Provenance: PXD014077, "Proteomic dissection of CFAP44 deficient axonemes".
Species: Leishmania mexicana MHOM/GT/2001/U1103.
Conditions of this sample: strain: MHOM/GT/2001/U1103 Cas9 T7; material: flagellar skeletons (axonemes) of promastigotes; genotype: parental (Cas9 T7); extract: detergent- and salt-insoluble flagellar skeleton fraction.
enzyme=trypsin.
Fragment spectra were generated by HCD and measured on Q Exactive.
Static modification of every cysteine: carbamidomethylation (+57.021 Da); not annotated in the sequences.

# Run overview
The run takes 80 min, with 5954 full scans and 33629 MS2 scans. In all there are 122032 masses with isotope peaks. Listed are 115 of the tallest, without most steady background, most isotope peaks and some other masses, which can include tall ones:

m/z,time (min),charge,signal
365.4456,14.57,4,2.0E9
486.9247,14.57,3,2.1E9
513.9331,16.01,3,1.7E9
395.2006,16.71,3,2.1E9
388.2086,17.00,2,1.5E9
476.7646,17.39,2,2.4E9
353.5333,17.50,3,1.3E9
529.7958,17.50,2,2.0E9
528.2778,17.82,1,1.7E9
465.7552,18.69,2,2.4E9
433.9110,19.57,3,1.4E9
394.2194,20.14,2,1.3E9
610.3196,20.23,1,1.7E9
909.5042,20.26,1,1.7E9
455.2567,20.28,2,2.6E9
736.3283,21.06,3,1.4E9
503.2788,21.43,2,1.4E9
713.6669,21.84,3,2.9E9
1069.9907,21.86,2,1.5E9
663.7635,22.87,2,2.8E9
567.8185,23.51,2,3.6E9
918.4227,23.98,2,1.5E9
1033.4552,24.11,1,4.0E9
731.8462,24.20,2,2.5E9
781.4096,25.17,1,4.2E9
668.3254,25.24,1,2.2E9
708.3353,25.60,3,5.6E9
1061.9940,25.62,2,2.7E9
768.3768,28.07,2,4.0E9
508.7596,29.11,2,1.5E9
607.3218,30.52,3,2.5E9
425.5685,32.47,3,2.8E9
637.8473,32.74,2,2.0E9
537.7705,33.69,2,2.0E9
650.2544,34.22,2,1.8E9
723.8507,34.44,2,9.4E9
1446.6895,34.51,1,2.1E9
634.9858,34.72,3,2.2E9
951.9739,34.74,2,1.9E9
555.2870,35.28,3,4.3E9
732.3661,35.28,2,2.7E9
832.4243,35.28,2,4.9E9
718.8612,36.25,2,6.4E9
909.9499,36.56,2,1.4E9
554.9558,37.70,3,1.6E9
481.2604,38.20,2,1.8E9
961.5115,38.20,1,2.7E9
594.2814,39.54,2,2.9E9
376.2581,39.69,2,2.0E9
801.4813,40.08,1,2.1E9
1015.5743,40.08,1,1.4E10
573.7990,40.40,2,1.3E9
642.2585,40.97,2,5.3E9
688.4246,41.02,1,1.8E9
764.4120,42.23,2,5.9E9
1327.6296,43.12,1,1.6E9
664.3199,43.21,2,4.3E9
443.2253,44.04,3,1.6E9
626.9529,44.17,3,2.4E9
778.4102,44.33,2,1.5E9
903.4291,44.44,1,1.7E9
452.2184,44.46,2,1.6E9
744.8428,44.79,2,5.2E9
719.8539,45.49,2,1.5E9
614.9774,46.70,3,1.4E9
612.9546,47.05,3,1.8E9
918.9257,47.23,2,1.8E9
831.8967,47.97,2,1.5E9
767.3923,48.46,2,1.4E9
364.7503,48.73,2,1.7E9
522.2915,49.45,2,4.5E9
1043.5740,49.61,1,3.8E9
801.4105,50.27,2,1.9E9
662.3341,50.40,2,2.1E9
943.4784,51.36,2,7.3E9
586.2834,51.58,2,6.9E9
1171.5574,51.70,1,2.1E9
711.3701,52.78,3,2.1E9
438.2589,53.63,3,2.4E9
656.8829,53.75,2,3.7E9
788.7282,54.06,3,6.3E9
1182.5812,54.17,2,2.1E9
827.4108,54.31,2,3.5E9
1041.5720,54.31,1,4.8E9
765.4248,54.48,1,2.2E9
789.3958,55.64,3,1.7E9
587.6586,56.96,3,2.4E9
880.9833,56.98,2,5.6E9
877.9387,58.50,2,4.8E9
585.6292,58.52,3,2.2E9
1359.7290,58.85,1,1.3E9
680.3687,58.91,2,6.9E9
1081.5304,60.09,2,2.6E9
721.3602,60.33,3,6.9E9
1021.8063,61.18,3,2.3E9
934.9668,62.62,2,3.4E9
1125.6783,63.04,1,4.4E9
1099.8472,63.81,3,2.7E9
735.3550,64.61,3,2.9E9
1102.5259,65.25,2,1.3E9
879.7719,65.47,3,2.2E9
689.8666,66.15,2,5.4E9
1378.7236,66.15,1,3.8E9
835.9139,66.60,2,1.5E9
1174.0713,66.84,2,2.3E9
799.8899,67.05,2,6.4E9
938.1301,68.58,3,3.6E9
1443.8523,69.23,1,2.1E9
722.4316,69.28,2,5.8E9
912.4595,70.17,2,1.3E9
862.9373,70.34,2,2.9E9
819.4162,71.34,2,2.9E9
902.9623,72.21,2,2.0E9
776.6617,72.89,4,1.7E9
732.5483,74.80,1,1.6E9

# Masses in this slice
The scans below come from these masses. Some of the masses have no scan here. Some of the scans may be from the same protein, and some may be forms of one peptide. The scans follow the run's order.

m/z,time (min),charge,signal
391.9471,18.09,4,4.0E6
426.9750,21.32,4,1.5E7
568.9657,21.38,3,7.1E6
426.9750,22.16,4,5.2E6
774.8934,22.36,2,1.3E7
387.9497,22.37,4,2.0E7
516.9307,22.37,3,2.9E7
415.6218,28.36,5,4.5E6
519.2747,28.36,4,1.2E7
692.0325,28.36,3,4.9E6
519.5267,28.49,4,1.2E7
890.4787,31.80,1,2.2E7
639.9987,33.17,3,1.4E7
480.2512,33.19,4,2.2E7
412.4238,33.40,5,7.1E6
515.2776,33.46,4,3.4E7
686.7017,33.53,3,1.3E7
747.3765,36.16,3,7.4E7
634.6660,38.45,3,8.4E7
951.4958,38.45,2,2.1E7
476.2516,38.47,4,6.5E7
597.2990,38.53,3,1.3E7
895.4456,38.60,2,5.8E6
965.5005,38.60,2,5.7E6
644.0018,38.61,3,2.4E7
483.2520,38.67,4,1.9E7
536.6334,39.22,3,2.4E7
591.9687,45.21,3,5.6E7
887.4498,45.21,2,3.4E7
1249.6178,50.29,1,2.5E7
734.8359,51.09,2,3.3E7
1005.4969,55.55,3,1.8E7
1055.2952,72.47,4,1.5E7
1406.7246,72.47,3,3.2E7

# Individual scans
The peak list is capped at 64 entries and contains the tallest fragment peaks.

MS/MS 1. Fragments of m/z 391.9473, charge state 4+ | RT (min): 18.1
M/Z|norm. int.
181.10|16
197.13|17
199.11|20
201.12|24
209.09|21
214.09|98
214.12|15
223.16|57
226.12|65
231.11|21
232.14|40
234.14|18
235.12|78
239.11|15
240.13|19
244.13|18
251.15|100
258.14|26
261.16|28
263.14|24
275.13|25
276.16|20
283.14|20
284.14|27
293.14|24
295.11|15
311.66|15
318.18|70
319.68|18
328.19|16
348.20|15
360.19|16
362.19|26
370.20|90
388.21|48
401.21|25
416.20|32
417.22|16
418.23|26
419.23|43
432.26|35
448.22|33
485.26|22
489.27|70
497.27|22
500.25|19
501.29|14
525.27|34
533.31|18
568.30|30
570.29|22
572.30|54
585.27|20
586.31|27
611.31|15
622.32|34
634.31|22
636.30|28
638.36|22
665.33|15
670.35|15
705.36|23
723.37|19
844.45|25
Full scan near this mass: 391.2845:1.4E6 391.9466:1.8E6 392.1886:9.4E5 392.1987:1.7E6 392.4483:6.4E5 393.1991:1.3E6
Proposed peptide: TPHLHHLYM(ox)TGNK
Conf.: near certain, 99%
Could also be: n/a
Ion assignments: b2-H2O at 181.10; b2 at 199.11; y2-NH3 at 244.13; y2 at 261.16; y3 at 318.18; b6++ at 362.19; y4-H2O at 401.21; y4 at 419.23; b5-H2O at 568.30; b5 at 586.31; y6-CH4SO at 665.33; b6-H2O at 705.36; b6 at 723.37

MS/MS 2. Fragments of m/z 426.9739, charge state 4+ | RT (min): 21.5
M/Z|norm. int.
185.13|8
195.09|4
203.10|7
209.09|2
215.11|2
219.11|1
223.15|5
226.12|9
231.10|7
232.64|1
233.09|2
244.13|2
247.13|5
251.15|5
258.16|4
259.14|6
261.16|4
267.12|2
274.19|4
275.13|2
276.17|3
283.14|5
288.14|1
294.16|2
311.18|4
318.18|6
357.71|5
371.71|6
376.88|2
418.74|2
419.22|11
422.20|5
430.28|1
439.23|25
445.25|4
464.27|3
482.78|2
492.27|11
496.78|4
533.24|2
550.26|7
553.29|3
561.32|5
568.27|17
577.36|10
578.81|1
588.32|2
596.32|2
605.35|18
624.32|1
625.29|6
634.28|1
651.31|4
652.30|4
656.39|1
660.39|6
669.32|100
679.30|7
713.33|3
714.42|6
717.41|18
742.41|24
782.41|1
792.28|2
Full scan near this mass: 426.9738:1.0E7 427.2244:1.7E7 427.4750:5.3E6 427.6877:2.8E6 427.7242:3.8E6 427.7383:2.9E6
Relative to scan 1, the neutral mass is about 140.11 Da heavier. Shared peaks include that scan's y2, y3 and y4.
Proposed peptide: RTPHLHHLYMTGNK
Conf.: near certain, 99%
Could also be: n/a
Ion assignments: y2-NH3 at 244.13; b2 at 258.16; y2 at 261.16; y3 at 318.18; b6++ at 371.71; y4 at 419.22; a4 at 464.27; b4 at 492.27; b8++ at 496.78; y5-NH3 at 533.24; y5 at 550.26; a5 at 577.36; b5-NH3 at 588.32; b5 at 605.35; y6 at 713.33; a6 at 714.42; b6 at 742.41

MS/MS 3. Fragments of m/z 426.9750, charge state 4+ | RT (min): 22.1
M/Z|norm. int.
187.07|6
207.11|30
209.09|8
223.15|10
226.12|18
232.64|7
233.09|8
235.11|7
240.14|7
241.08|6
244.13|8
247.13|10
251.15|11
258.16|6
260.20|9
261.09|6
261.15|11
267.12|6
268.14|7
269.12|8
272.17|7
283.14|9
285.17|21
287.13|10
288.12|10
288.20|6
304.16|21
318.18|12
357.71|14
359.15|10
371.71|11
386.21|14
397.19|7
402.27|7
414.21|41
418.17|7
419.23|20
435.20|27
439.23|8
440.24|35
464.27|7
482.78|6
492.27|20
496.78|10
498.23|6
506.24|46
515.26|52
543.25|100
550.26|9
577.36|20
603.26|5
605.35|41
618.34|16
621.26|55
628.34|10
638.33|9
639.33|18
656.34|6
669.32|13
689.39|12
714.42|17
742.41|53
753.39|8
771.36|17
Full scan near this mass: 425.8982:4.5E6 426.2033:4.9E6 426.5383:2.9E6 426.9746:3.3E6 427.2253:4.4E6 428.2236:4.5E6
The same precursor as scan 2. The peaks in common include that scan's b5, b6, b6++, b8++, y2, y3, y4 and y5.
Proposed peptide: RTPHLHHLYMTGNK
Conf.: near certain, 99%
Could also be: n/a
Ion assignments: b2-H2O at 240.14; y2-NH3 at 244.13; b2 at 258.16; y2 at 261.15; y3 at 318.18; b6++ at 371.71; y4 at 419.23; b7++ at 440.24; a4 at 464.27; b4 at 492.27; b8++ at 496.78; y5 at 550.26; a5 at 577.36; b5 at 605.35; b6 at 742.41

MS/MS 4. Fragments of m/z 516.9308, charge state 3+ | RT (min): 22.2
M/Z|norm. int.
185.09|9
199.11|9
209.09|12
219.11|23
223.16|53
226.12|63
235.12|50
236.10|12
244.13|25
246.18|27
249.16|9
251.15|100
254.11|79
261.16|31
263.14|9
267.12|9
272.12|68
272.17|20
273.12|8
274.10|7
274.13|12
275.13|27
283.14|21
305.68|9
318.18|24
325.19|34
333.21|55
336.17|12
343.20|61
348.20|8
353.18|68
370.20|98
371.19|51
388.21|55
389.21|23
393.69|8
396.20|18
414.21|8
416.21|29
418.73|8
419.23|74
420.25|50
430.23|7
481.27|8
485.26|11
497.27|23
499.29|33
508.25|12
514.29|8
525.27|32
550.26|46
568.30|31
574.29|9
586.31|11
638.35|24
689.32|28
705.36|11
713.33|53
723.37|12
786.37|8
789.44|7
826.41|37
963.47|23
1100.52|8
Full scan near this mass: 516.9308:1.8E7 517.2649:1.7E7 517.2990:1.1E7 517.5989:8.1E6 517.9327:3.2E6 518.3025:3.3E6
Compared with scan 1, this peptide measures about 15.99 Da lighter. Shared peaks include scan 1's b2, b5, b6, y2, y3 and y4.
Proposed peptide: TPHLHHLYMTGNK
Conf.: near certain, 99%
Could also be: n/a
Ion assignments: b2 at 199.11; y2-NH3 at 244.13; y2 at 261.16; internal TGN at 273.12; y3 at 318.18; b3 at 336.17; b6-H2O++ at 353.18; internal HLH at 388.21; internal HLY at 414.21; b7++ at 418.73; y4 at 419.23; internal PHLH at 485.26; internal HLHH at 525.27; y5 at 550.26; b5-H2O at 568.30; b5 at 586.31; b6-H2O at 705.36; y6 at 713.33; b6 at 723.37; y7 at 826.41; y8 at 963.47; y9 at 1100.52

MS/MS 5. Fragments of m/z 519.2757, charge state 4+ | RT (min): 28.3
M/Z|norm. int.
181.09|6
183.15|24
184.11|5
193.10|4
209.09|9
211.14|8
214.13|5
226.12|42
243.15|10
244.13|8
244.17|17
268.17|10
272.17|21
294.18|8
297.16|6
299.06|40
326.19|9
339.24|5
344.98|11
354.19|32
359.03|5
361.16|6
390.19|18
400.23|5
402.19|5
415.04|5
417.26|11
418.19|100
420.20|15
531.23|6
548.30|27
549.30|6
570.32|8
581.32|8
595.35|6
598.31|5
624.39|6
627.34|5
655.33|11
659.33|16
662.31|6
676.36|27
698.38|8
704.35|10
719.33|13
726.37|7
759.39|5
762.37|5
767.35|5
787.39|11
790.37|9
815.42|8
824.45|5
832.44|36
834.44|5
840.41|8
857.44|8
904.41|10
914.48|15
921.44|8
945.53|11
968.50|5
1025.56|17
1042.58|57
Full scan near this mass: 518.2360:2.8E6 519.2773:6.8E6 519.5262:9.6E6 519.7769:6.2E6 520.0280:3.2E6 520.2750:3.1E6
Proposed peptide: RGM(ox)GPFGANKPIGVQMNRK
Conf.: near certain, 99%
Could also be: n/a
Ion assignments: b3++ at 181.09; internal PI-CO at 183.15; internal PI at 211.14; b2 at 214.13; internal NK at 243.15; internal PIG at 268.17; internal KPI at 339.24; b4-CH4SO at 354.19; b3 at 361.16; a4 at 390.19; y3-NH3 at 400.23; internal MNR at 402.19; y3 at 417.26; b4 at 418.19; y4 at 548.30; b6-CH4SO at 598.31; b7-CH4SO at 655.33; y5-NH3 at 659.33; b6 at 662.31; y5 at 676.36; y13-NH3++ at 698.38; b7 at 719.33; b8-CH4SO at 726.37; b8 at 790.37; y7-NH3 at 815.42; y7 at 832.44; b9-CH4SO at 840.41; b9 at 904.41; y8 at 945.53; b10-CH4SO at 968.50; y9-NH3 at 1025.56; y9 at 1042.58

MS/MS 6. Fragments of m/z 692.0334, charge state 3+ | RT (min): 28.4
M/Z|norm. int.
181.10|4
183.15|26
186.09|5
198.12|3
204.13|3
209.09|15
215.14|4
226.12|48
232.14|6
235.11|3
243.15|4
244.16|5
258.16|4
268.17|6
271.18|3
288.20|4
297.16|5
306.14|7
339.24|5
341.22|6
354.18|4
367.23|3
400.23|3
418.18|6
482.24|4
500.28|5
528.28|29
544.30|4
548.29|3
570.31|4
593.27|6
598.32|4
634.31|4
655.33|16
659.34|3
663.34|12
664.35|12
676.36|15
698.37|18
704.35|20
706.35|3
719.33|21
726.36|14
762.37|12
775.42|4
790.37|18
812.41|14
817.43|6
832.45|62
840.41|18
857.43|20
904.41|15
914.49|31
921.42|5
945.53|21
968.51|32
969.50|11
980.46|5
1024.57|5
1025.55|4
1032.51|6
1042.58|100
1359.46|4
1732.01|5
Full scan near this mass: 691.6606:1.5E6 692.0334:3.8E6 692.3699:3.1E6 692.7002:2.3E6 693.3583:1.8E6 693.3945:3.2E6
Same neutral mass as scan 5, at another charge and at about the same time. The peaks in common include scan 5's b4, b7, b8, b9, y5, y7, y8 and y9.
Proposed peptide: RGM(ox)GPFGANKPIGVQMNRK
Conf.: near certain, 99%
Could also be: n/a
Ion assignments: internal PIG at 268.17; internal KPI at 339.24; internal PIGV at 367.23; y3-NH3 at 400.23; b4 at 418.18; b7-CH4SO at 655.33; y5-NH3 at 659.34; y5 at 676.36; b7 at 719.33; b8-CH4SO at 726.36; a8 at 762.37; y6 at 775.42; b8 at 790.37; y7 at 832.45; b9-CH4SO at 840.41; b9 at 904.41; y8 at 945.53; b10-CH4SO at 968.51; y9-NH3 at 1025.55; b10 at 1032.51; y9 at 1042.58

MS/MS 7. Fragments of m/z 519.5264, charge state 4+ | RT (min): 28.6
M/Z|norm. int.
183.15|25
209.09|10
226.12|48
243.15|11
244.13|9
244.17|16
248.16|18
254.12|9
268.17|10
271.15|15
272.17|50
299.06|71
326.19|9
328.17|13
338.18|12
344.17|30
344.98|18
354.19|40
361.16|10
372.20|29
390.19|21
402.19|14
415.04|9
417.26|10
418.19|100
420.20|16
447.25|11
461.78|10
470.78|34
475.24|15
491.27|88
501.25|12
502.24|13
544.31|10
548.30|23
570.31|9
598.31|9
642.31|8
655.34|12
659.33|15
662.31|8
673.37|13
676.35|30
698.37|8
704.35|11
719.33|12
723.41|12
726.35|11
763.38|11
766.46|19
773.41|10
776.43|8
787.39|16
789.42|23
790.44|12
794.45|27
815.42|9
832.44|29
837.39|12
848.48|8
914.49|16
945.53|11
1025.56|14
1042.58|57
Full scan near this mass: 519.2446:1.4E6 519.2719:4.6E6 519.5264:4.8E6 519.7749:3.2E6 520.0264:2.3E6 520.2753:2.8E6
Proposed peptide: RGM(ox)GPFGANKPIGVQMNRK with an M+1 precursor
Conf.: near certain, 98%
Could also be: n/a
Ion assignments: internal PIG at 268.17; b4-CH4SO at 354.19; b3 at 361.16; a4 at 390.19; internal MNR at 402.19; y3 at 417.26; b4 at 418.19; y4 at 548.30; b6-CH4SO at 598.31; y5-NH3 at 659.33; b6 at 662.31; y5 at 676.35; y13-NH3++ at 698.37; b7 at 719.33; y7-NH3 at 815.42; y7 at 832.44; y8 at 945.53; y9-NH3 at 1025.56; y9 at 1042.58

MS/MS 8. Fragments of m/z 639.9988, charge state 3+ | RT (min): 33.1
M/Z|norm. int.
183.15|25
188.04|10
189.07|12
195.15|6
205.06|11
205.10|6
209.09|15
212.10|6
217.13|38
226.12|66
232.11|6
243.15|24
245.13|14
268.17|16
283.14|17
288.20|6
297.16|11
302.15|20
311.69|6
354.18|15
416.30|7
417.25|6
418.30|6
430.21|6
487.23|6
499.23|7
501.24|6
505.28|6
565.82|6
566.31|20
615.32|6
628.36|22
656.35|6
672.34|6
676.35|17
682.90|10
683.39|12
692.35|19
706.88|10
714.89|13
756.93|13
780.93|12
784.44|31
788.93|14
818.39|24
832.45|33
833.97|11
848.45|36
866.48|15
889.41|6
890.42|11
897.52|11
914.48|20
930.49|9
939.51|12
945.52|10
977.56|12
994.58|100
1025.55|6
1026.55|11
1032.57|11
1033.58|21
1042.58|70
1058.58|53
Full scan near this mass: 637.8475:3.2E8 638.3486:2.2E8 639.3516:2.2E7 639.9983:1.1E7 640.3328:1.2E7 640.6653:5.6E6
Against scan 5, this peptide measures about 156.10 Da lighter. Shared peaks include that scan's y3, y5, y7, y8 and y9. Moved by the same mass: that scan's b3 to 205.06 (b2 here).
Proposed peptide: GM(ox)GPFGANKPIGVQMNRK
Conf.: very likely, 90%
Could also be: n/a
Ion assignments: b2 at 205.06; y3 at 417.25; b10++ at 487.23; y5 at 676.35; y13++ at 706.88; y7 at 832.45; y8 at 945.52; y9-NH3 at 1025.55; y9 at 1042.58

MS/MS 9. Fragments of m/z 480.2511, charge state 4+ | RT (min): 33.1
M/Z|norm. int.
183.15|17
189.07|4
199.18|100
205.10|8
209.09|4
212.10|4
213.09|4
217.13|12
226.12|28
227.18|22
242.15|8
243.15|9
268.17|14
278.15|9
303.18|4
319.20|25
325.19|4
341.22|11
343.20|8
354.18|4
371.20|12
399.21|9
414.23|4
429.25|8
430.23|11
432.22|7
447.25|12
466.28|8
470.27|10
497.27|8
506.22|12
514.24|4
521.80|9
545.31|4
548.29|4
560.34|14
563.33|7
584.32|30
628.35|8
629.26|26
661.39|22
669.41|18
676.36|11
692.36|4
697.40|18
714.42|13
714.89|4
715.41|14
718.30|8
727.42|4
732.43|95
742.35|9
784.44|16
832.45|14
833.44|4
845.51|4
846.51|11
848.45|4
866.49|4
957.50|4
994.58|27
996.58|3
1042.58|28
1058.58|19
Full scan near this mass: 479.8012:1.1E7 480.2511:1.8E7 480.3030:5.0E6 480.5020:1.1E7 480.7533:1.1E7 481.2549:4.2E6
Same neutral mass as scan 8, in a different charge state and at about the same time. Shared peaks include scan 8's y5, y7 and y9.
Proposed peptide: GM(ox)GPFGANKPIGVQMNRK
Conf.: toss-up, 50%
Could also be: GMGPFGANKPIGVQM(ox)NRK [long shot, 5%]
Ion assignments, assuming the first: y7+++ at 278.15; y9++ at 521.80; y4 at 548.29; y5 at 676.36; b15-H2O++ at 742.35; y7 at 832.45; y9 at 1042.58

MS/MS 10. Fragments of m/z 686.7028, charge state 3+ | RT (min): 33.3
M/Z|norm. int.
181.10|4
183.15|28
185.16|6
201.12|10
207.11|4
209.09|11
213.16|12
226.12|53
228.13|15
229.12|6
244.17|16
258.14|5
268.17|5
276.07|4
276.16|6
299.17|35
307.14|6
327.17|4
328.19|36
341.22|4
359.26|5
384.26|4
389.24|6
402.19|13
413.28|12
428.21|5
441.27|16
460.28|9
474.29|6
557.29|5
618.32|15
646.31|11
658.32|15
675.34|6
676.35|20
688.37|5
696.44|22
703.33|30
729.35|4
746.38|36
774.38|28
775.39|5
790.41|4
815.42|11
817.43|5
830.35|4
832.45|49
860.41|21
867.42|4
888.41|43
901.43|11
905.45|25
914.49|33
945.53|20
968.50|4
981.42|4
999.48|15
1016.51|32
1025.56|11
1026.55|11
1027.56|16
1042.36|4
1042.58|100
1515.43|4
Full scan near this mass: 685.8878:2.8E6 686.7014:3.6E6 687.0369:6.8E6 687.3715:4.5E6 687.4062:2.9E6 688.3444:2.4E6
Against scan 5, this peptide measures about 15.99 Da lighter. The peaks in common include that scan's y5, y7, y8 and y9. Shifted by that mass: that scan's b4 to 402.19, b6 to 646.31, b7 to 703.33, b8 to 774.38, b9 to 888.41.
Proposed peptide: RGMGPFGANKPIGVQMNRK
Conf.: near certain, 99%
Could also be: n/a
Ion assignments: internal VQ at 228.13; internal PIG at 268.17; b4 at 402.19; b11++ at 557.29; a6 at 618.32; b6 at 646.31; a7 at 675.34; y5 at 676.35; b7 at 703.33; a8 at 746.38; b8 at 774.38; y7-NH3 at 815.42; y7 at 832.45; b9 at 888.41; y8 at 945.53; b10-NH3 at 999.48; b10 at 1016.51; y9-NH3 at 1025.56; y9 at 1042.58

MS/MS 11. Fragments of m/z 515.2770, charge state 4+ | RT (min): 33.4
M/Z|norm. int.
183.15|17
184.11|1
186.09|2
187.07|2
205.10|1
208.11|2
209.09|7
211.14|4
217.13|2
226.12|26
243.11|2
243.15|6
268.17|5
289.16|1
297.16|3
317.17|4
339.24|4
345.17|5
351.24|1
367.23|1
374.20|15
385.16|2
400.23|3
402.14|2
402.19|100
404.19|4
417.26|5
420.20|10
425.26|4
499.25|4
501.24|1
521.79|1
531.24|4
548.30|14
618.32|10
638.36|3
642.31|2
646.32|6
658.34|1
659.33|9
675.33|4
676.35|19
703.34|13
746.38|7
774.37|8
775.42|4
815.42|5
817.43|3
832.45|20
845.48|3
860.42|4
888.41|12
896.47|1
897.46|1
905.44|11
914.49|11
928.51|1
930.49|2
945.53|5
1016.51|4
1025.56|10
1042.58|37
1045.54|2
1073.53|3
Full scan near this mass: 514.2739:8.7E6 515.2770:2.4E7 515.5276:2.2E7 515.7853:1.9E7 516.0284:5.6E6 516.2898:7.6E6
Same neutral mass as scan 10, in a different charge state and at about the same time. The peaks in common include scan 10's b7, b8, b9, b10, y5, y7, y8 and y9.
Proposed peptide: RGMGPFGANKPIGVQMNRK
Conf.: near certain, 99%
Could also be: n/a
Ion assignments: internal PI-CO at 183.15; internal AN at 186.09; internal FG at 205.10; internal PI at 211.14; internal GAN at 243.11; internal NK at 243.15; internal PIG at 268.17; a3 at 317.17; internal KPI at 339.24; b3 at 345.17; internal PIGV at 367.23; a4 at 374.20; b4-NH3 at 385.16; y3-NH3 at 400.23; b4 at 402.19; y3 at 417.26; b5 at 499.25; y9++ at 521.79; y4 at 548.30; a6 at 618.32; b6 at 646.32; y5-NH3 at 659.33; y5 at 676.35; b7 at 703.34; a8 at 746.38; b8 at 774.37; y6 at 775.42; y7-NH3 at 815.42; y7 at 832.45; a9 at 860.42; b9 at 888.41; y8-NH3 at 928.51; y8 at 945.53; b10 at 1016.51; y9-NH3 at 1025.56; y9 at 1042.58

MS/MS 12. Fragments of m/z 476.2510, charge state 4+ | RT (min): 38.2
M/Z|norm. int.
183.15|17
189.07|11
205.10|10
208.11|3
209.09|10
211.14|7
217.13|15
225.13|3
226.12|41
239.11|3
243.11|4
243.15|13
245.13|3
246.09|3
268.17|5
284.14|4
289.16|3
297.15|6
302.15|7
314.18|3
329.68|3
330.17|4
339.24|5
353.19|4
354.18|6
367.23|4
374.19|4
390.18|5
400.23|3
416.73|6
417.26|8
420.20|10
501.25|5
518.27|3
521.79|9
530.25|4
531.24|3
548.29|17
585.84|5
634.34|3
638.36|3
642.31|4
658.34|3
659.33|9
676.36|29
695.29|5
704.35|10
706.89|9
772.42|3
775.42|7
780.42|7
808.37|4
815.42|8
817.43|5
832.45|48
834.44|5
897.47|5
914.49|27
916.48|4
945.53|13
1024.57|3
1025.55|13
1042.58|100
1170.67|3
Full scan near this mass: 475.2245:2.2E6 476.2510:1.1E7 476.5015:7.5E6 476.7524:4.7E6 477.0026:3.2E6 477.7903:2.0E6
Against scan 8, this peptide measures about 16.00 Da lighter. Recurring here: scan 8's y3, y5, y7, y8, y9 and y13++. Moved by the same mass: that scan's b2 to 189.07.
Proposed peptide: GMGPFGANKPIGVQMNRK
Conf.: near certain, 99%
Could also be: n/a
Ion assignments: internal PI-CO at 183.15; b2 at 189.07; internal FG at 205.10; internal PI at 211.14; internal PF-CO at 217.13; internal GAN at 243.11; internal NK at 243.15; internal PF at 245.13; b3 at 246.09; internal PIG at 268.17; internal GPF at 302.15; internal ANK at 314.18; y5-NH3++ at 330.17; internal KPI at 339.24; internal PIGV at 367.23; internal FGAN at 390.18; y3-NH3 at 400.23; y7++ at 416.73; y3 at 417.26; y9++ at 521.79; internal QMNR at 530.25; y4 at 548.29; y10++ at 585.84; y5-NH3 at 659.33; y5 at 676.36; y13++ at 706.89; y6 at 775.42; y14++ at 780.42; y7-NH3 at 815.42; y7 at 832.45; y8 at 945.53; y9-NH3 at 1025.55; y9 at 1042.58; y10 at 1170.67

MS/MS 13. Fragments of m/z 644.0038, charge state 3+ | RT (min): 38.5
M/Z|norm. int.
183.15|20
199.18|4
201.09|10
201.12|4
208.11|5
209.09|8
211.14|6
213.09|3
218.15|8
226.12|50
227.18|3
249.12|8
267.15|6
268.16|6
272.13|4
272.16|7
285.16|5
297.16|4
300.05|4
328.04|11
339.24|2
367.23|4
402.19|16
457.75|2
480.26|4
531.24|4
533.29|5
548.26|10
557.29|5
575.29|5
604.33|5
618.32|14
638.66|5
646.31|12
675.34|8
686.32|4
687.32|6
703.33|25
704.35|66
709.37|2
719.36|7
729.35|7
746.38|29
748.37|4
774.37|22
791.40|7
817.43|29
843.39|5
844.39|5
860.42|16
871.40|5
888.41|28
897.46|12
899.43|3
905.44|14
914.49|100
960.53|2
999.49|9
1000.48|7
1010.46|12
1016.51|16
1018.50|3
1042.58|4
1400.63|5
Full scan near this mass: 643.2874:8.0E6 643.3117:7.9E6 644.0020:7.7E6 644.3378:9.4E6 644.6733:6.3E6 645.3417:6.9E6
Compared with scan 11, this peptide measures about 128.09 Da lighter. The peaks in common include that scan's b4, b6, b7, b8, b9 and b10. Moved by the same mass, divided by the ion's charge: that scan's y5 to 548.26 (y4 here), y7 to 704.35 (y6 here), y8 to 817.43 (y7 here), y9 to 914.49 (y8 here), y9++ to 457.75 (y8++ here).
Proposed peptide: RGMGPFGANKPIGVQMNR
Conf.: near certain, 99%
Could also be: n/a
Ion assignments: internal PI-CO at 183.15; internal PI at 211.14; internal PIG at 268.16; y2-NH3 at 272.13; internal GVQ at 285.16; internal KPI at 339.24; internal PIGV at 367.23; b4 at 402.19; y8++ at 457.75; y4-NH3 at 531.24; y4 at 548.26; b11++ at 557.29; a6 at 618.32; b6 at 646.31; a7 at 675.34; y6-NH3 at 687.32; b7 at 703.33; y6 at 704.35; a8 at 746.38; b8 at 774.37; y7 at 817.43; a9 at 860.42; b9 at 888.41; y8-NH3 at 897.46; y8 at 914.49; b10-NH3 at 999.49; b10 at 1016.51; y9 at 1042.58

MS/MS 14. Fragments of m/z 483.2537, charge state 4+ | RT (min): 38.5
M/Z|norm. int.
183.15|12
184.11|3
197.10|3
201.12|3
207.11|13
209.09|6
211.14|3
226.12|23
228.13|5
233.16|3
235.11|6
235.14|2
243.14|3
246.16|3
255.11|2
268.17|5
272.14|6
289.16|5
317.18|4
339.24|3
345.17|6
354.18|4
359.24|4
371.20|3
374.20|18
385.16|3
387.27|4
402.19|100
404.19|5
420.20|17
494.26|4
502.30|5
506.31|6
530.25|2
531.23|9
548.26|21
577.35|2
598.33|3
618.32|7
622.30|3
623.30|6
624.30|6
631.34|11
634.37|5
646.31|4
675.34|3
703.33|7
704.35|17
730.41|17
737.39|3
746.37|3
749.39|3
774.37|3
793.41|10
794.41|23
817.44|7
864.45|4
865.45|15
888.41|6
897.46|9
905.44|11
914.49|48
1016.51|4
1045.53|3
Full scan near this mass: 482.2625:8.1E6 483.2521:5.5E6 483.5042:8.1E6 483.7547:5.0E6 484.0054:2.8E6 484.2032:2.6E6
The same neutral mass as scan 13, at another charge and at about the same time. The peaks in common include that scan's b7, b8, b9, b10, y4, y6, y7 and y8.
Proposed peptide: RGMGPFGANKPIGVQMNR
Conf.: near certain, 99%
Could also be: n/a
Ion assignments: internal PI-CO at 183.15; b2-NH3 at 197.10; internal PI at 211.14; internal VQ at 228.13; internal NK at 243.14; internal PIG at 268.17; y2-NH3 at 272.14; y2 at 289.16; a3 at 317.18; internal KPI at 339.24; b3 at 345.17; internal GANK at 371.20; a4 at 374.20; b4-NH3 at 385.16; b4 at 402.19; y3 at 420.20; y4-H2O at 530.25; y4-NH3 at 531.23; y4 at 548.26; a6 at 618.32; b6 at 646.31; a7 at 675.34; b7 at 703.33; y6 at 704.35; a8 at 746.37; b8 at 774.37; y15++ at 793.41; y7 at 817.44; b9 at 888.41; y8-NH3 at 897.46; y8 at 914.49; b10 at 1016.51
Apparently also in the isolation window: AYVEDIVR/2 at m/z 482.76, with b2 at 235.11; y3 at 387.27; y4 at 502.30; y5 at 631.34; y6 at 730.41

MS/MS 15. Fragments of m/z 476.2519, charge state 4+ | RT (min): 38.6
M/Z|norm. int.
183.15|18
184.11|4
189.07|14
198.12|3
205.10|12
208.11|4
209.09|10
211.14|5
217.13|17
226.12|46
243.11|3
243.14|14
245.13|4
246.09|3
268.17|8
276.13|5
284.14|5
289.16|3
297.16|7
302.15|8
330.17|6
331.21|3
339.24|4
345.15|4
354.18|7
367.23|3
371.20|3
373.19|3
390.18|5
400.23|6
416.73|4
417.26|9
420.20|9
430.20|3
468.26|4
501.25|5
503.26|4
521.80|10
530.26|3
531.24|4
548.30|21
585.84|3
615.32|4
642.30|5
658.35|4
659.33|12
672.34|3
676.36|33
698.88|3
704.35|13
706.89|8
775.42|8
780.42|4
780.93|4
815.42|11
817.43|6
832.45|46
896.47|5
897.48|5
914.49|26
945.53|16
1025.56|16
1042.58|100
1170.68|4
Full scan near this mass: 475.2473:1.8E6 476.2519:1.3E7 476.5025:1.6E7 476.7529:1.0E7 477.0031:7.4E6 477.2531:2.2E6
Same precursor as scan 12 and at about the same time. Shared peaks include scan 12's y7++, y8, y9, y9++, y10, y10++, y13++ and y14++.
Proposed peptide: GMGPFGANKPIGVQMNRK
Conf.: near certain, 99%
Could also be: n/a
Ion assignments: internal PI-CO at 183.15; b2 at 189.07; internal FG at 205.10; internal PI at 211.14; internal PF-CO at 217.13; internal GAN at 243.11; internal NK at 243.14; internal PF at 245.13; b3 at 246.09; internal PIG at 268.17; internal FGA at 276.13; internal GPF at 302.15; y5-NH3++ at 330.17; internal KPI at 339.24; internal PIGV at 367.23; internal GANK at 371.20; internal PFGA at 373.19; internal FGAN at 390.18; y3-NH3 at 400.23; y7++ at 416.73; y3 at 417.26; y9++ at 521.80; y4 at 548.30; y10++ at 585.84; internal PFGANK at 615.32; y5-NH3 at 659.33; y5 at 676.36; y13++ at 706.89; y6 at 775.42; y14++ at 780.42; y14++ M+1 at 780.93; y7-NH3 at 815.42; y7 at 832.45; y8 at 945.53; y9-NH3 at 1025.56; y9 at 1042.58; y10 at 1170.68

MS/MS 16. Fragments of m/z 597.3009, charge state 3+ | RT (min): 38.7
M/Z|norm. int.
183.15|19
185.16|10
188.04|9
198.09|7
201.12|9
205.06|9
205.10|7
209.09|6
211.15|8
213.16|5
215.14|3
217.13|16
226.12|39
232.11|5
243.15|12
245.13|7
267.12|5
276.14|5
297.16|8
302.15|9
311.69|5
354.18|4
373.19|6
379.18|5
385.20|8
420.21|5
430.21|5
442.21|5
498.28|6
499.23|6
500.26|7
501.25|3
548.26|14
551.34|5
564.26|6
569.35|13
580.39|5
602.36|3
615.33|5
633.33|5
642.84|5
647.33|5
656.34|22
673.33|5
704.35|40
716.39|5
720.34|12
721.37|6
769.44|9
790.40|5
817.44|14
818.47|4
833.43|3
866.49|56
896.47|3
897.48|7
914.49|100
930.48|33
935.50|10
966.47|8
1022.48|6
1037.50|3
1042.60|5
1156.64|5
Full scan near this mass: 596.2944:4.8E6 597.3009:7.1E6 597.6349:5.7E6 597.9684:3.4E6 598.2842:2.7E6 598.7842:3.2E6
Against scan 8, the neutral mass is about 128.09 Da lighter. The peaks in common include that scan's b2. Shifted by that mass, divided by the ion's charge: scan 8's y5 to 548.26 (y4 here), y7 to 704.35 (y6 here), y8 to 817.44 (y7 here), y9 to 914.49 (y8 here), y13++ to 642.84 (y12++ here).
Proposed peptide: GM(ox)GPFGANKPIGVQMNR
Conf.: near certain, 99%
Could also be: n/a
Ion assignments: b3-CH4SO at 198.09; b2 at 205.06; internal FGA at 276.14; internal GPF at 302.15; internal PFGA at 373.19; y3 at 420.21; b5-CH4SO at 442.21; b6-CH4SO at 499.23; y4 at 548.26; internal PFGANK at 615.33; y12++ at 642.84; y5 at 647.33; y6 at 704.35; y13++ at 716.39; y7 at 817.44; y8-NH3 at 897.48; y8 at 914.49; y9 at 1042.60; y10 at 1156.64

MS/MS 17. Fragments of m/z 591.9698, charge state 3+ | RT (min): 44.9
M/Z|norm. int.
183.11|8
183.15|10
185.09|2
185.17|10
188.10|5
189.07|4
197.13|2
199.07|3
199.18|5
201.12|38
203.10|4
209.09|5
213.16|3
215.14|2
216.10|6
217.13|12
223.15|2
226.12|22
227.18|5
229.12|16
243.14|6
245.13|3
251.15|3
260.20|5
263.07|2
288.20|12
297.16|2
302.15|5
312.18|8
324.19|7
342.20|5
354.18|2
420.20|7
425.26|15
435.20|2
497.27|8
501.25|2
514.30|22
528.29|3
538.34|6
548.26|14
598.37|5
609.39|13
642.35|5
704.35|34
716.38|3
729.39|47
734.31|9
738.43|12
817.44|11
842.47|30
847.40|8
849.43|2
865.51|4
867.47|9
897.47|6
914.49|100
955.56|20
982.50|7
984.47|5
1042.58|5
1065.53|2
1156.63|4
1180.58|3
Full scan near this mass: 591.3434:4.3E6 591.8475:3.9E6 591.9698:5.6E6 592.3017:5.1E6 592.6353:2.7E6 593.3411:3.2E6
Against scan 16, the neutral mass is about 15.99 Da lighter. The peaks in common include that scan's y3, y4, y6, y7, y8, y9, y10 and y13++. Shifted by that mass: scan 16's b2 to 189.07.
Proposed peptide: GMGPFGANKPIGVQMNR
Conf.: near certain, 99%
Could also be: n/a
Ion assignments: b2 at 189.07; internal GPF at 302.15; y3 at 420.20; y4 at 548.26; y6 at 704.35; y13++ at 716.38; y7 at 817.44; y8-NH3 at 897.47; y8 at 914.49; y9 at 1042.58; y10 at 1156.63

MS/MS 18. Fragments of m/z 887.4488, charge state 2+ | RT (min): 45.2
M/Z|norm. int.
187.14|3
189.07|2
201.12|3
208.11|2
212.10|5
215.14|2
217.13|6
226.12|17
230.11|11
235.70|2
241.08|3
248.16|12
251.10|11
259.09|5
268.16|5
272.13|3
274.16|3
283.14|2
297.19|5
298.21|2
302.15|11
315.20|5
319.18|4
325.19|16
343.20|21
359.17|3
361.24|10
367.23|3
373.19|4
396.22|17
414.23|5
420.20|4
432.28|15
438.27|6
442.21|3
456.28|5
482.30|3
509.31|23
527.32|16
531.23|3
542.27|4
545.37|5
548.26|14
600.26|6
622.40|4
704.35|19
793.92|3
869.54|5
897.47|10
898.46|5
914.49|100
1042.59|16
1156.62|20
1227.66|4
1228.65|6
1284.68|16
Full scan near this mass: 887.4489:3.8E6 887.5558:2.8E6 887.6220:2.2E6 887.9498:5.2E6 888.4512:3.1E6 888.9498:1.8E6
The same neutral mass as scan 17, at another charge and at about the same time. Shared peaks include scan 17's b2, y3, y4, y6, y8, y9 and y10.
Proposed peptide: GMGPFGANKPIGVQMNR
Conf.: near certain, 99%
Could also be: n/a
Ion assignments: b2 at 189.07; internal PIG at 268.16; y2-NH3 at 272.13; internal GPF at 302.15; internal VQM at 359.17; internal PIGV at 367.23; internal PFGA at 373.19; y3 at 420.20; y4-NH3 at 531.23; y4 at 548.26; b7-H2O at 600.26; y6 at 704.35; y8-NH3 at 897.47; y8 at 914.49; y9 at 1042.59; y10 at 1156.62; y11 at 1227.66; y12 at 1284.68

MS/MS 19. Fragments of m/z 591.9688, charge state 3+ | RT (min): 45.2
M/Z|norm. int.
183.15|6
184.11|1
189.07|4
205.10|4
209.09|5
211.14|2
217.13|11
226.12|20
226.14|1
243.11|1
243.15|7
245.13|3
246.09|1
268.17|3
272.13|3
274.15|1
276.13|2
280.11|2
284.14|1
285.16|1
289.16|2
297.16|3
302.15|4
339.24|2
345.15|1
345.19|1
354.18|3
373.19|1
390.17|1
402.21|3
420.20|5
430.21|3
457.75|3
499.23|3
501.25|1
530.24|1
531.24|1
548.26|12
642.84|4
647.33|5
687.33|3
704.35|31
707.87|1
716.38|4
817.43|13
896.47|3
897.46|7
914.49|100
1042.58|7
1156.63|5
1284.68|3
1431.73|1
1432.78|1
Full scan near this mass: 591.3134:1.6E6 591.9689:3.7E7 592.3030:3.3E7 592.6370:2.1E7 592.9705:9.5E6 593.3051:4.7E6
The same neutral mass as scan 18, in a different charge state and at about the same time. Recurring here: that scan's b2, y3, y4, y6, y8, y9, y10 and y12.
Proposed peptide: GMGPFGANKPIGVQMNR
Conf.: near certain, 99%
Could also be: n/a
Ion assignments: internal PI-CO at 183.15; b2 at 189.07; internal FG at 205.10; internal PI at 211.14; internal PF-CO at 217.13; internal GAN at 243.11; internal NK at 243.15; internal PF at 245.13; b3 at 246.09; internal PIG at 268.17; y2-NH3 at 272.13; internal FGA at 276.13; internal GVQ at 285.16; y2 at 289.16; internal GPF at 302.15; internal KPI at 339.24; internal PFGA at 373.19; internal FGAN at 390.17; y3 at 420.20; y8++ at 457.75; y4-NH3 at 531.24; y4 at 548.26; y12++ at 642.84; y5 at 647.33; y6-NH3 at 687.33; y6 at 704.35; y13-NH3++ at 707.87; y13++ at 716.38; y7 at 817.43; y8-NH3 at 897.46; y8 at 914.49; y9 at 1042.58; y10 at 1156.63; y12 at 1284.68; y13 at 1431.73

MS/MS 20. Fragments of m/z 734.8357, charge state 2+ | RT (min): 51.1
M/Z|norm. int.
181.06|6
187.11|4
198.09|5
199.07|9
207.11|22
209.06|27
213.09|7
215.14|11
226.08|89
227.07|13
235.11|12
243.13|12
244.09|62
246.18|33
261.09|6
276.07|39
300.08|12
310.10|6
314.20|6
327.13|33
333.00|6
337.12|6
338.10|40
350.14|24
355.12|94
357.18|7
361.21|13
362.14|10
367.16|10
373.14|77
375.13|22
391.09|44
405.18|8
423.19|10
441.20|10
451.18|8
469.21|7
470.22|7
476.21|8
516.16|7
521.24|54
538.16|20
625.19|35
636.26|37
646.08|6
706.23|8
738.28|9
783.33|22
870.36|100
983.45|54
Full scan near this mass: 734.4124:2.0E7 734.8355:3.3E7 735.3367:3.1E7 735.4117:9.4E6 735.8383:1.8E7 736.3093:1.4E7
Proposed peptide: ENELISFDCDVK
Conf.: near certain, 99%
Could also be: n/a
Ion assignments: internal SF-CO at 207.11; internal EL-CO at 215.14; b2-H2O at 226.08; b2-NH3 at 227.07; internal SF at 235.11; internal EL at 243.13; b2 at 244.09; y2 at 246.18; internal DC at 276.07; internal SFD at 350.14; b3-H2O at 355.12; internal NEL at 357.18; y3 at 361.21; b3 at 373.14; internal CDV at 375.13; internal DCD at 391.09; y4 at 521.24; internal FDCD at 538.16; y5 at 636.26; y6 at 783.33; y7 at 870.36; y8 at 983.45

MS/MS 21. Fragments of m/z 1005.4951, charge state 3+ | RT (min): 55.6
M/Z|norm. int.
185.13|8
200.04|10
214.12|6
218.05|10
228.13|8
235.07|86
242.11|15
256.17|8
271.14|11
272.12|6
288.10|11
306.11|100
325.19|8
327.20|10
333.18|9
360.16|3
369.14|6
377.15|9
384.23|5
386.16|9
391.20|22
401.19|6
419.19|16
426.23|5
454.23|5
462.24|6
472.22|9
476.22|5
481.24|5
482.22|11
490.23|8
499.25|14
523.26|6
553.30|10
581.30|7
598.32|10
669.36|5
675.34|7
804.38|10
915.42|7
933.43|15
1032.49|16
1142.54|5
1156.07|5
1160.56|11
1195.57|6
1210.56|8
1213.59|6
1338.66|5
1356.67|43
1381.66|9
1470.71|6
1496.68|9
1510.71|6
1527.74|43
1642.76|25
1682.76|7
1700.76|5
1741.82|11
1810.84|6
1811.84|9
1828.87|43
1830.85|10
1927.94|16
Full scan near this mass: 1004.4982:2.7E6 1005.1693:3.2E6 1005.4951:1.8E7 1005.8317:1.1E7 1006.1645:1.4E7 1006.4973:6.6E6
Proposed peptide: SM(ox)AIAVN(deam)GVNLVSVDGNPVQVEERADADK
Conf.: very likely, 90%
Could also be: n/a
Ion assignments: internal AI at 185.13; internal VN at 214.12; internal NL at 228.13; b2 at 235.07; b3-CH4SO at 242.11; internal AIA at 256.17; internal GVN at 271.14; internal VN(deam)G at 272.12; b3-H2O at 288.10; b3 at 306.11; internal PVQ at 325.19; internal VNL at 327.20; y3 at 333.18; internal GVNL at 384.23; internal N(deam)GVN at 386.16; a4 at 391.20; b4-H2O at 401.19; b4 at 419.19; b5-CH4SO at 426.23; a5 at 462.24; b5-H2O at 472.22; b5 at 490.23; internal PVQVE at 553.30; y6 at 675.34; y7 at 804.38; y8-H2O at 915.42; y8 at 933.43; y9 at 1032.49; y10-H2O at 1142.54; y22++ at 1156.07; y10 at 1160.56; y23++ at 1213.59; y12-H2O at 1338.66; y12 at 1356.67; y13 at 1470.71; y14-NH3 at 1510.71; y14 at 1527.74; y15 at 1642.76; y16 at 1741.82; y17-H2O at 1810.84; y17-NH3 at 1811.84; y17 at 1828.87; y18 at 1927.94

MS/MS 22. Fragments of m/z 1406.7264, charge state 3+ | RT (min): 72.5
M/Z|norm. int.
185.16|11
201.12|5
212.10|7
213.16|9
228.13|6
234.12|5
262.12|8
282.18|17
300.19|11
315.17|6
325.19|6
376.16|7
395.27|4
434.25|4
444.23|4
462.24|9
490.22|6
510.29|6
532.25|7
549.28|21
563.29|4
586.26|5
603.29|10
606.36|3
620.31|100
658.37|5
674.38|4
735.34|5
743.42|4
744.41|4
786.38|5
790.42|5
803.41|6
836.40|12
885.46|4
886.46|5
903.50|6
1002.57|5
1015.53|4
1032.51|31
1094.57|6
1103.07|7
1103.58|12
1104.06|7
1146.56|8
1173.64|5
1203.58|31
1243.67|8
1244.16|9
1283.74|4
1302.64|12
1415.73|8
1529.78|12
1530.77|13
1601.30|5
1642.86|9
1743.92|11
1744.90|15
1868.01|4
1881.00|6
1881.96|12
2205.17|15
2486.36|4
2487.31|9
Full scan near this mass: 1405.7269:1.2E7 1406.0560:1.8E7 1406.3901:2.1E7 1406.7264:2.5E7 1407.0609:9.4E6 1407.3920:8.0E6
Proposed peptide: VLSLNFNNITSFESYPALPNLHTLNLVGNPVTDAPNYR with an M+3 precursor
Conf.: likely, 65%
Could also be: VLSLNFNNITSFESYPALPN(deam)LHTLNLVGNPVTDAPNYR with an M+2 precursor [long shot, 15%]
Ion assignments, assuming the first: a2 at 185.16; internal LS at 201.12; internal PN at 212.10; b2 at 213.16; internal LN at 228.13; internal NF-CO at 234.12; internal NF at 262.12; b3-H2O at 282.18; b3 at 300.19; internal SLN at 315.17; internal LPN at 325.19; internal NFN at 376.16; b4-H2O at 395.27; internal PNLH at 462.24; b5-NH3 at 510.29; y4-NH3 at 532.25; y4 at 549.28; internal PNLHT at 563.29; y5-NH3 at 603.29; internal PALPNL at 606.36; y5 at 620.31; b6 at 674.38; y6 at 735.34; y7 at 836.40; b8-NH3 at 885.46; b8-NH3 M+1 at 886.46; y9 at 1032.51; y20-NH3++ at 1094.57; y20++ at 1103.07; y20++ M+1 at 1103.58; y10 at 1146.56; y11 at 1203.58; y23++ at 1243.67; y12 at 1302.64; y13 at 1415.73; y14 at 1529.78; y15 at 1642.86; y16 at 1743.92; y16 M+1 at 1744.90; y20 at 2205.17

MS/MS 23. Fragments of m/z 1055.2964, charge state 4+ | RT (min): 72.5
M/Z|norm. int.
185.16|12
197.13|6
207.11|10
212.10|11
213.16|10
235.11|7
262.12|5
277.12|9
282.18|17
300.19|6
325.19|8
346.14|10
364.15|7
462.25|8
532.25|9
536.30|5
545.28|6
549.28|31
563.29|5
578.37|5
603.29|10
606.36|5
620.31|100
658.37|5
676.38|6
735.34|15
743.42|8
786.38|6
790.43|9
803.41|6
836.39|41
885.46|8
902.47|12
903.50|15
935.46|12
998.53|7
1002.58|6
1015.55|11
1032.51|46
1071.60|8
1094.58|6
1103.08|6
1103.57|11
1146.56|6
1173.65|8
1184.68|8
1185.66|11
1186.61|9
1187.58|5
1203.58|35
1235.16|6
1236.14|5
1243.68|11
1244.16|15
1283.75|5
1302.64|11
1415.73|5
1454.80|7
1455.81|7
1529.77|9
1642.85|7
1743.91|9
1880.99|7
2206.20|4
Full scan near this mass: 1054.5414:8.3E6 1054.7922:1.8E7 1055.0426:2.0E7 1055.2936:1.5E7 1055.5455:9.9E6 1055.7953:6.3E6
Proposed peptide: VLSLNFNNITSFESYPALPNLHTLNLVGNPVTDAPNYR with an M+3 precursor
Conf.: likely, 65%
Could also be: VLSLNFNNITSFESYPALPN(deam)LHTLNLVGNPVTDAPNYR with an M+2 precursor [long shot, 35%]
Ion assignments, assuming the first: a2 at 185.16; internal PV at 197.13; internal SF-CO at 207.11; internal PN at 212.10; b2 at 213.16; internal SF at 235.11; internal NF at 262.12; internal FE at 277.12; b3-H2O at 282.18; b3 at 300.19; internal LPN at 325.19; internal SFE-H2O at 346.14; internal SFE at 364.15; internal PNLH at 462.25; y4-NH3 at 532.25; y4 at 549.28; internal PNLHT at 563.29; y5-NH3 at 603.29; internal PALPNL at 606.36; y5 at 620.31; internal PNLHTL at 676.38; y6 at 735.34; y7 at 836.39; b8 at 902.47; y8 at 935.46; b9-NH3 at 998.53; b9 at 1015.55; y9 at 1032.51; y20++ at 1103.08; y10 at 1146.56; b11-NH3 at 1186.61; y11 at 1203.58; y23-NH3++ at 1235.16; y12 at 1302.64; y13 at 1415.73; y14 at 1529.77; y15 at 1642.85; y16 at 1743.91

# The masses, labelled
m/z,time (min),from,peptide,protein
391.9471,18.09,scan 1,TPHLHHLYM(ox)TGNK,Uncharacterized protein (E9B384)
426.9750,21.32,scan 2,RTPHLHHLYMTGNK,Uncharacterized protein (E9B384)
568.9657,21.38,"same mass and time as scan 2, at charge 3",RTPHLHHLYMTGNK,Uncharacterized protein (E9B384)
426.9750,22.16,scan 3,RTPHLHHLYMTGNK,Uncharacterized protein (E9B384)
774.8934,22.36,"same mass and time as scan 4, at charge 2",TPHLHHLYMTGNK,Uncharacterized protein (E9B384)
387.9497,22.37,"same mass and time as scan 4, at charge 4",TPHLHHLYMTGNK,Uncharacterized protein (E9B384)
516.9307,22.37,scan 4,TPHLHHLYMTGNK,Uncharacterized protein (E9B384)
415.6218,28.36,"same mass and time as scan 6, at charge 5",RGM(ox)GPFGANKPIGVQMNRK,Uncharacterized protein (E9B384)
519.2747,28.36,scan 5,RGM(ox)GPFGANKPIGVQMNRK,Uncharacterized protein (E9B384)
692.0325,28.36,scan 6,RGM(ox)GPFGANKPIGVQMNRK,Uncharacterized protein (E9B384)
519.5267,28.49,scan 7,RGM(ox)GPFGANKPIGVQMNRK with an M+1 precursor,Uncharacterized protein (E9B384)
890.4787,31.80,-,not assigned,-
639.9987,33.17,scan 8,GM(ox)GPFGANKPIGVQMNRK,Uncharacterized protein (E9B384)
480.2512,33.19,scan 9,GM(ox)GPFGANKPIGVQMNRK (uncertain),"Uncharacterized protein (E9B384), if the peptide is right"
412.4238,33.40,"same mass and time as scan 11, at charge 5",RGMGPFGANKPIGVQMNRK,Uncharacterized protein (E9B384)
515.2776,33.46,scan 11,RGMGPFGANKPIGVQMNRK,Uncharacterized protein (E9B384)
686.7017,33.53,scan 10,RGMGPFGANKPIGVQMNRK,Uncharacterized protein (E9B384)
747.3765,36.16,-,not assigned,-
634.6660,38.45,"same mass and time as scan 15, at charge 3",GMGPFGANKPIGVQMNRK,Uncharacterized protein (E9B384)
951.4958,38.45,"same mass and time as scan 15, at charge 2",GMGPFGANKPIGVQMNRK,Uncharacterized protein (E9B384)
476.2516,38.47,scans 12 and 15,GMGPFGANKPIGVQMNRK,Uncharacterized protein (E9B384)
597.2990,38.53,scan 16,GM(ox)GPFGANKPIGVQMNR,Uncharacterized protein (E9B384)
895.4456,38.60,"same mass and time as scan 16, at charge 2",GM(ox)GPFGANKPIGVQMNR,Uncharacterized protein (E9B384)
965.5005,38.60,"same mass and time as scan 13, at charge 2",RGMGPFGANKPIGVQMNR,Uncharacterized protein (E9B384)
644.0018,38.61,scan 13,RGMGPFGANKPIGVQMNR,Uncharacterized protein (E9B384)
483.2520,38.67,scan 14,RGMGPFGANKPIGVQMNR,Uncharacterized protein (E9B384)
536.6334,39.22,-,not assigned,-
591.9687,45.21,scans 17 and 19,GMGPFGANKPIGVQMNR,Uncharacterized protein (E9B384)
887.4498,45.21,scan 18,GMGPFGANKPIGVQMNR,Uncharacterized protein (E9B384)
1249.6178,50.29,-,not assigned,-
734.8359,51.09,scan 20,ENELISFDCDVK,Uncharacterized protein (E9B384)
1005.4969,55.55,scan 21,SM(ox)AIAVN(deam)GVNLVSVDGNPVQVEERADADK,Uncharacterized protein (E9B384)
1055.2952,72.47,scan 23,VLSLNFNNITSFESYPALPNLHTLNLVGNPVTDAPNYR with an M+3 precursor (uncertain),Uncharacterized protein (E9B384)
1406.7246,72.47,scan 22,VLSLNFNNITSFESYPALPNLHTLNLVGNPVTDAPNYR with an M+3 precursor (uncertain),"Uncharacterized protein (E9B384), if the peptide is right"

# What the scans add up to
- Scans 1, 2, 3, 4, 5, 6, 7, 8, 10, 11, 12, 13, 14, 15, 16, 17, 18, 19, 20, 21 and 23: 9 peptides of Uncharacterized protein (LMXM_31_3010, E9B384). These scans cover residues 8-26, 48-59, 82-95 and 132-198 of its 880 residues. Scans 9 and 22 may belong here too.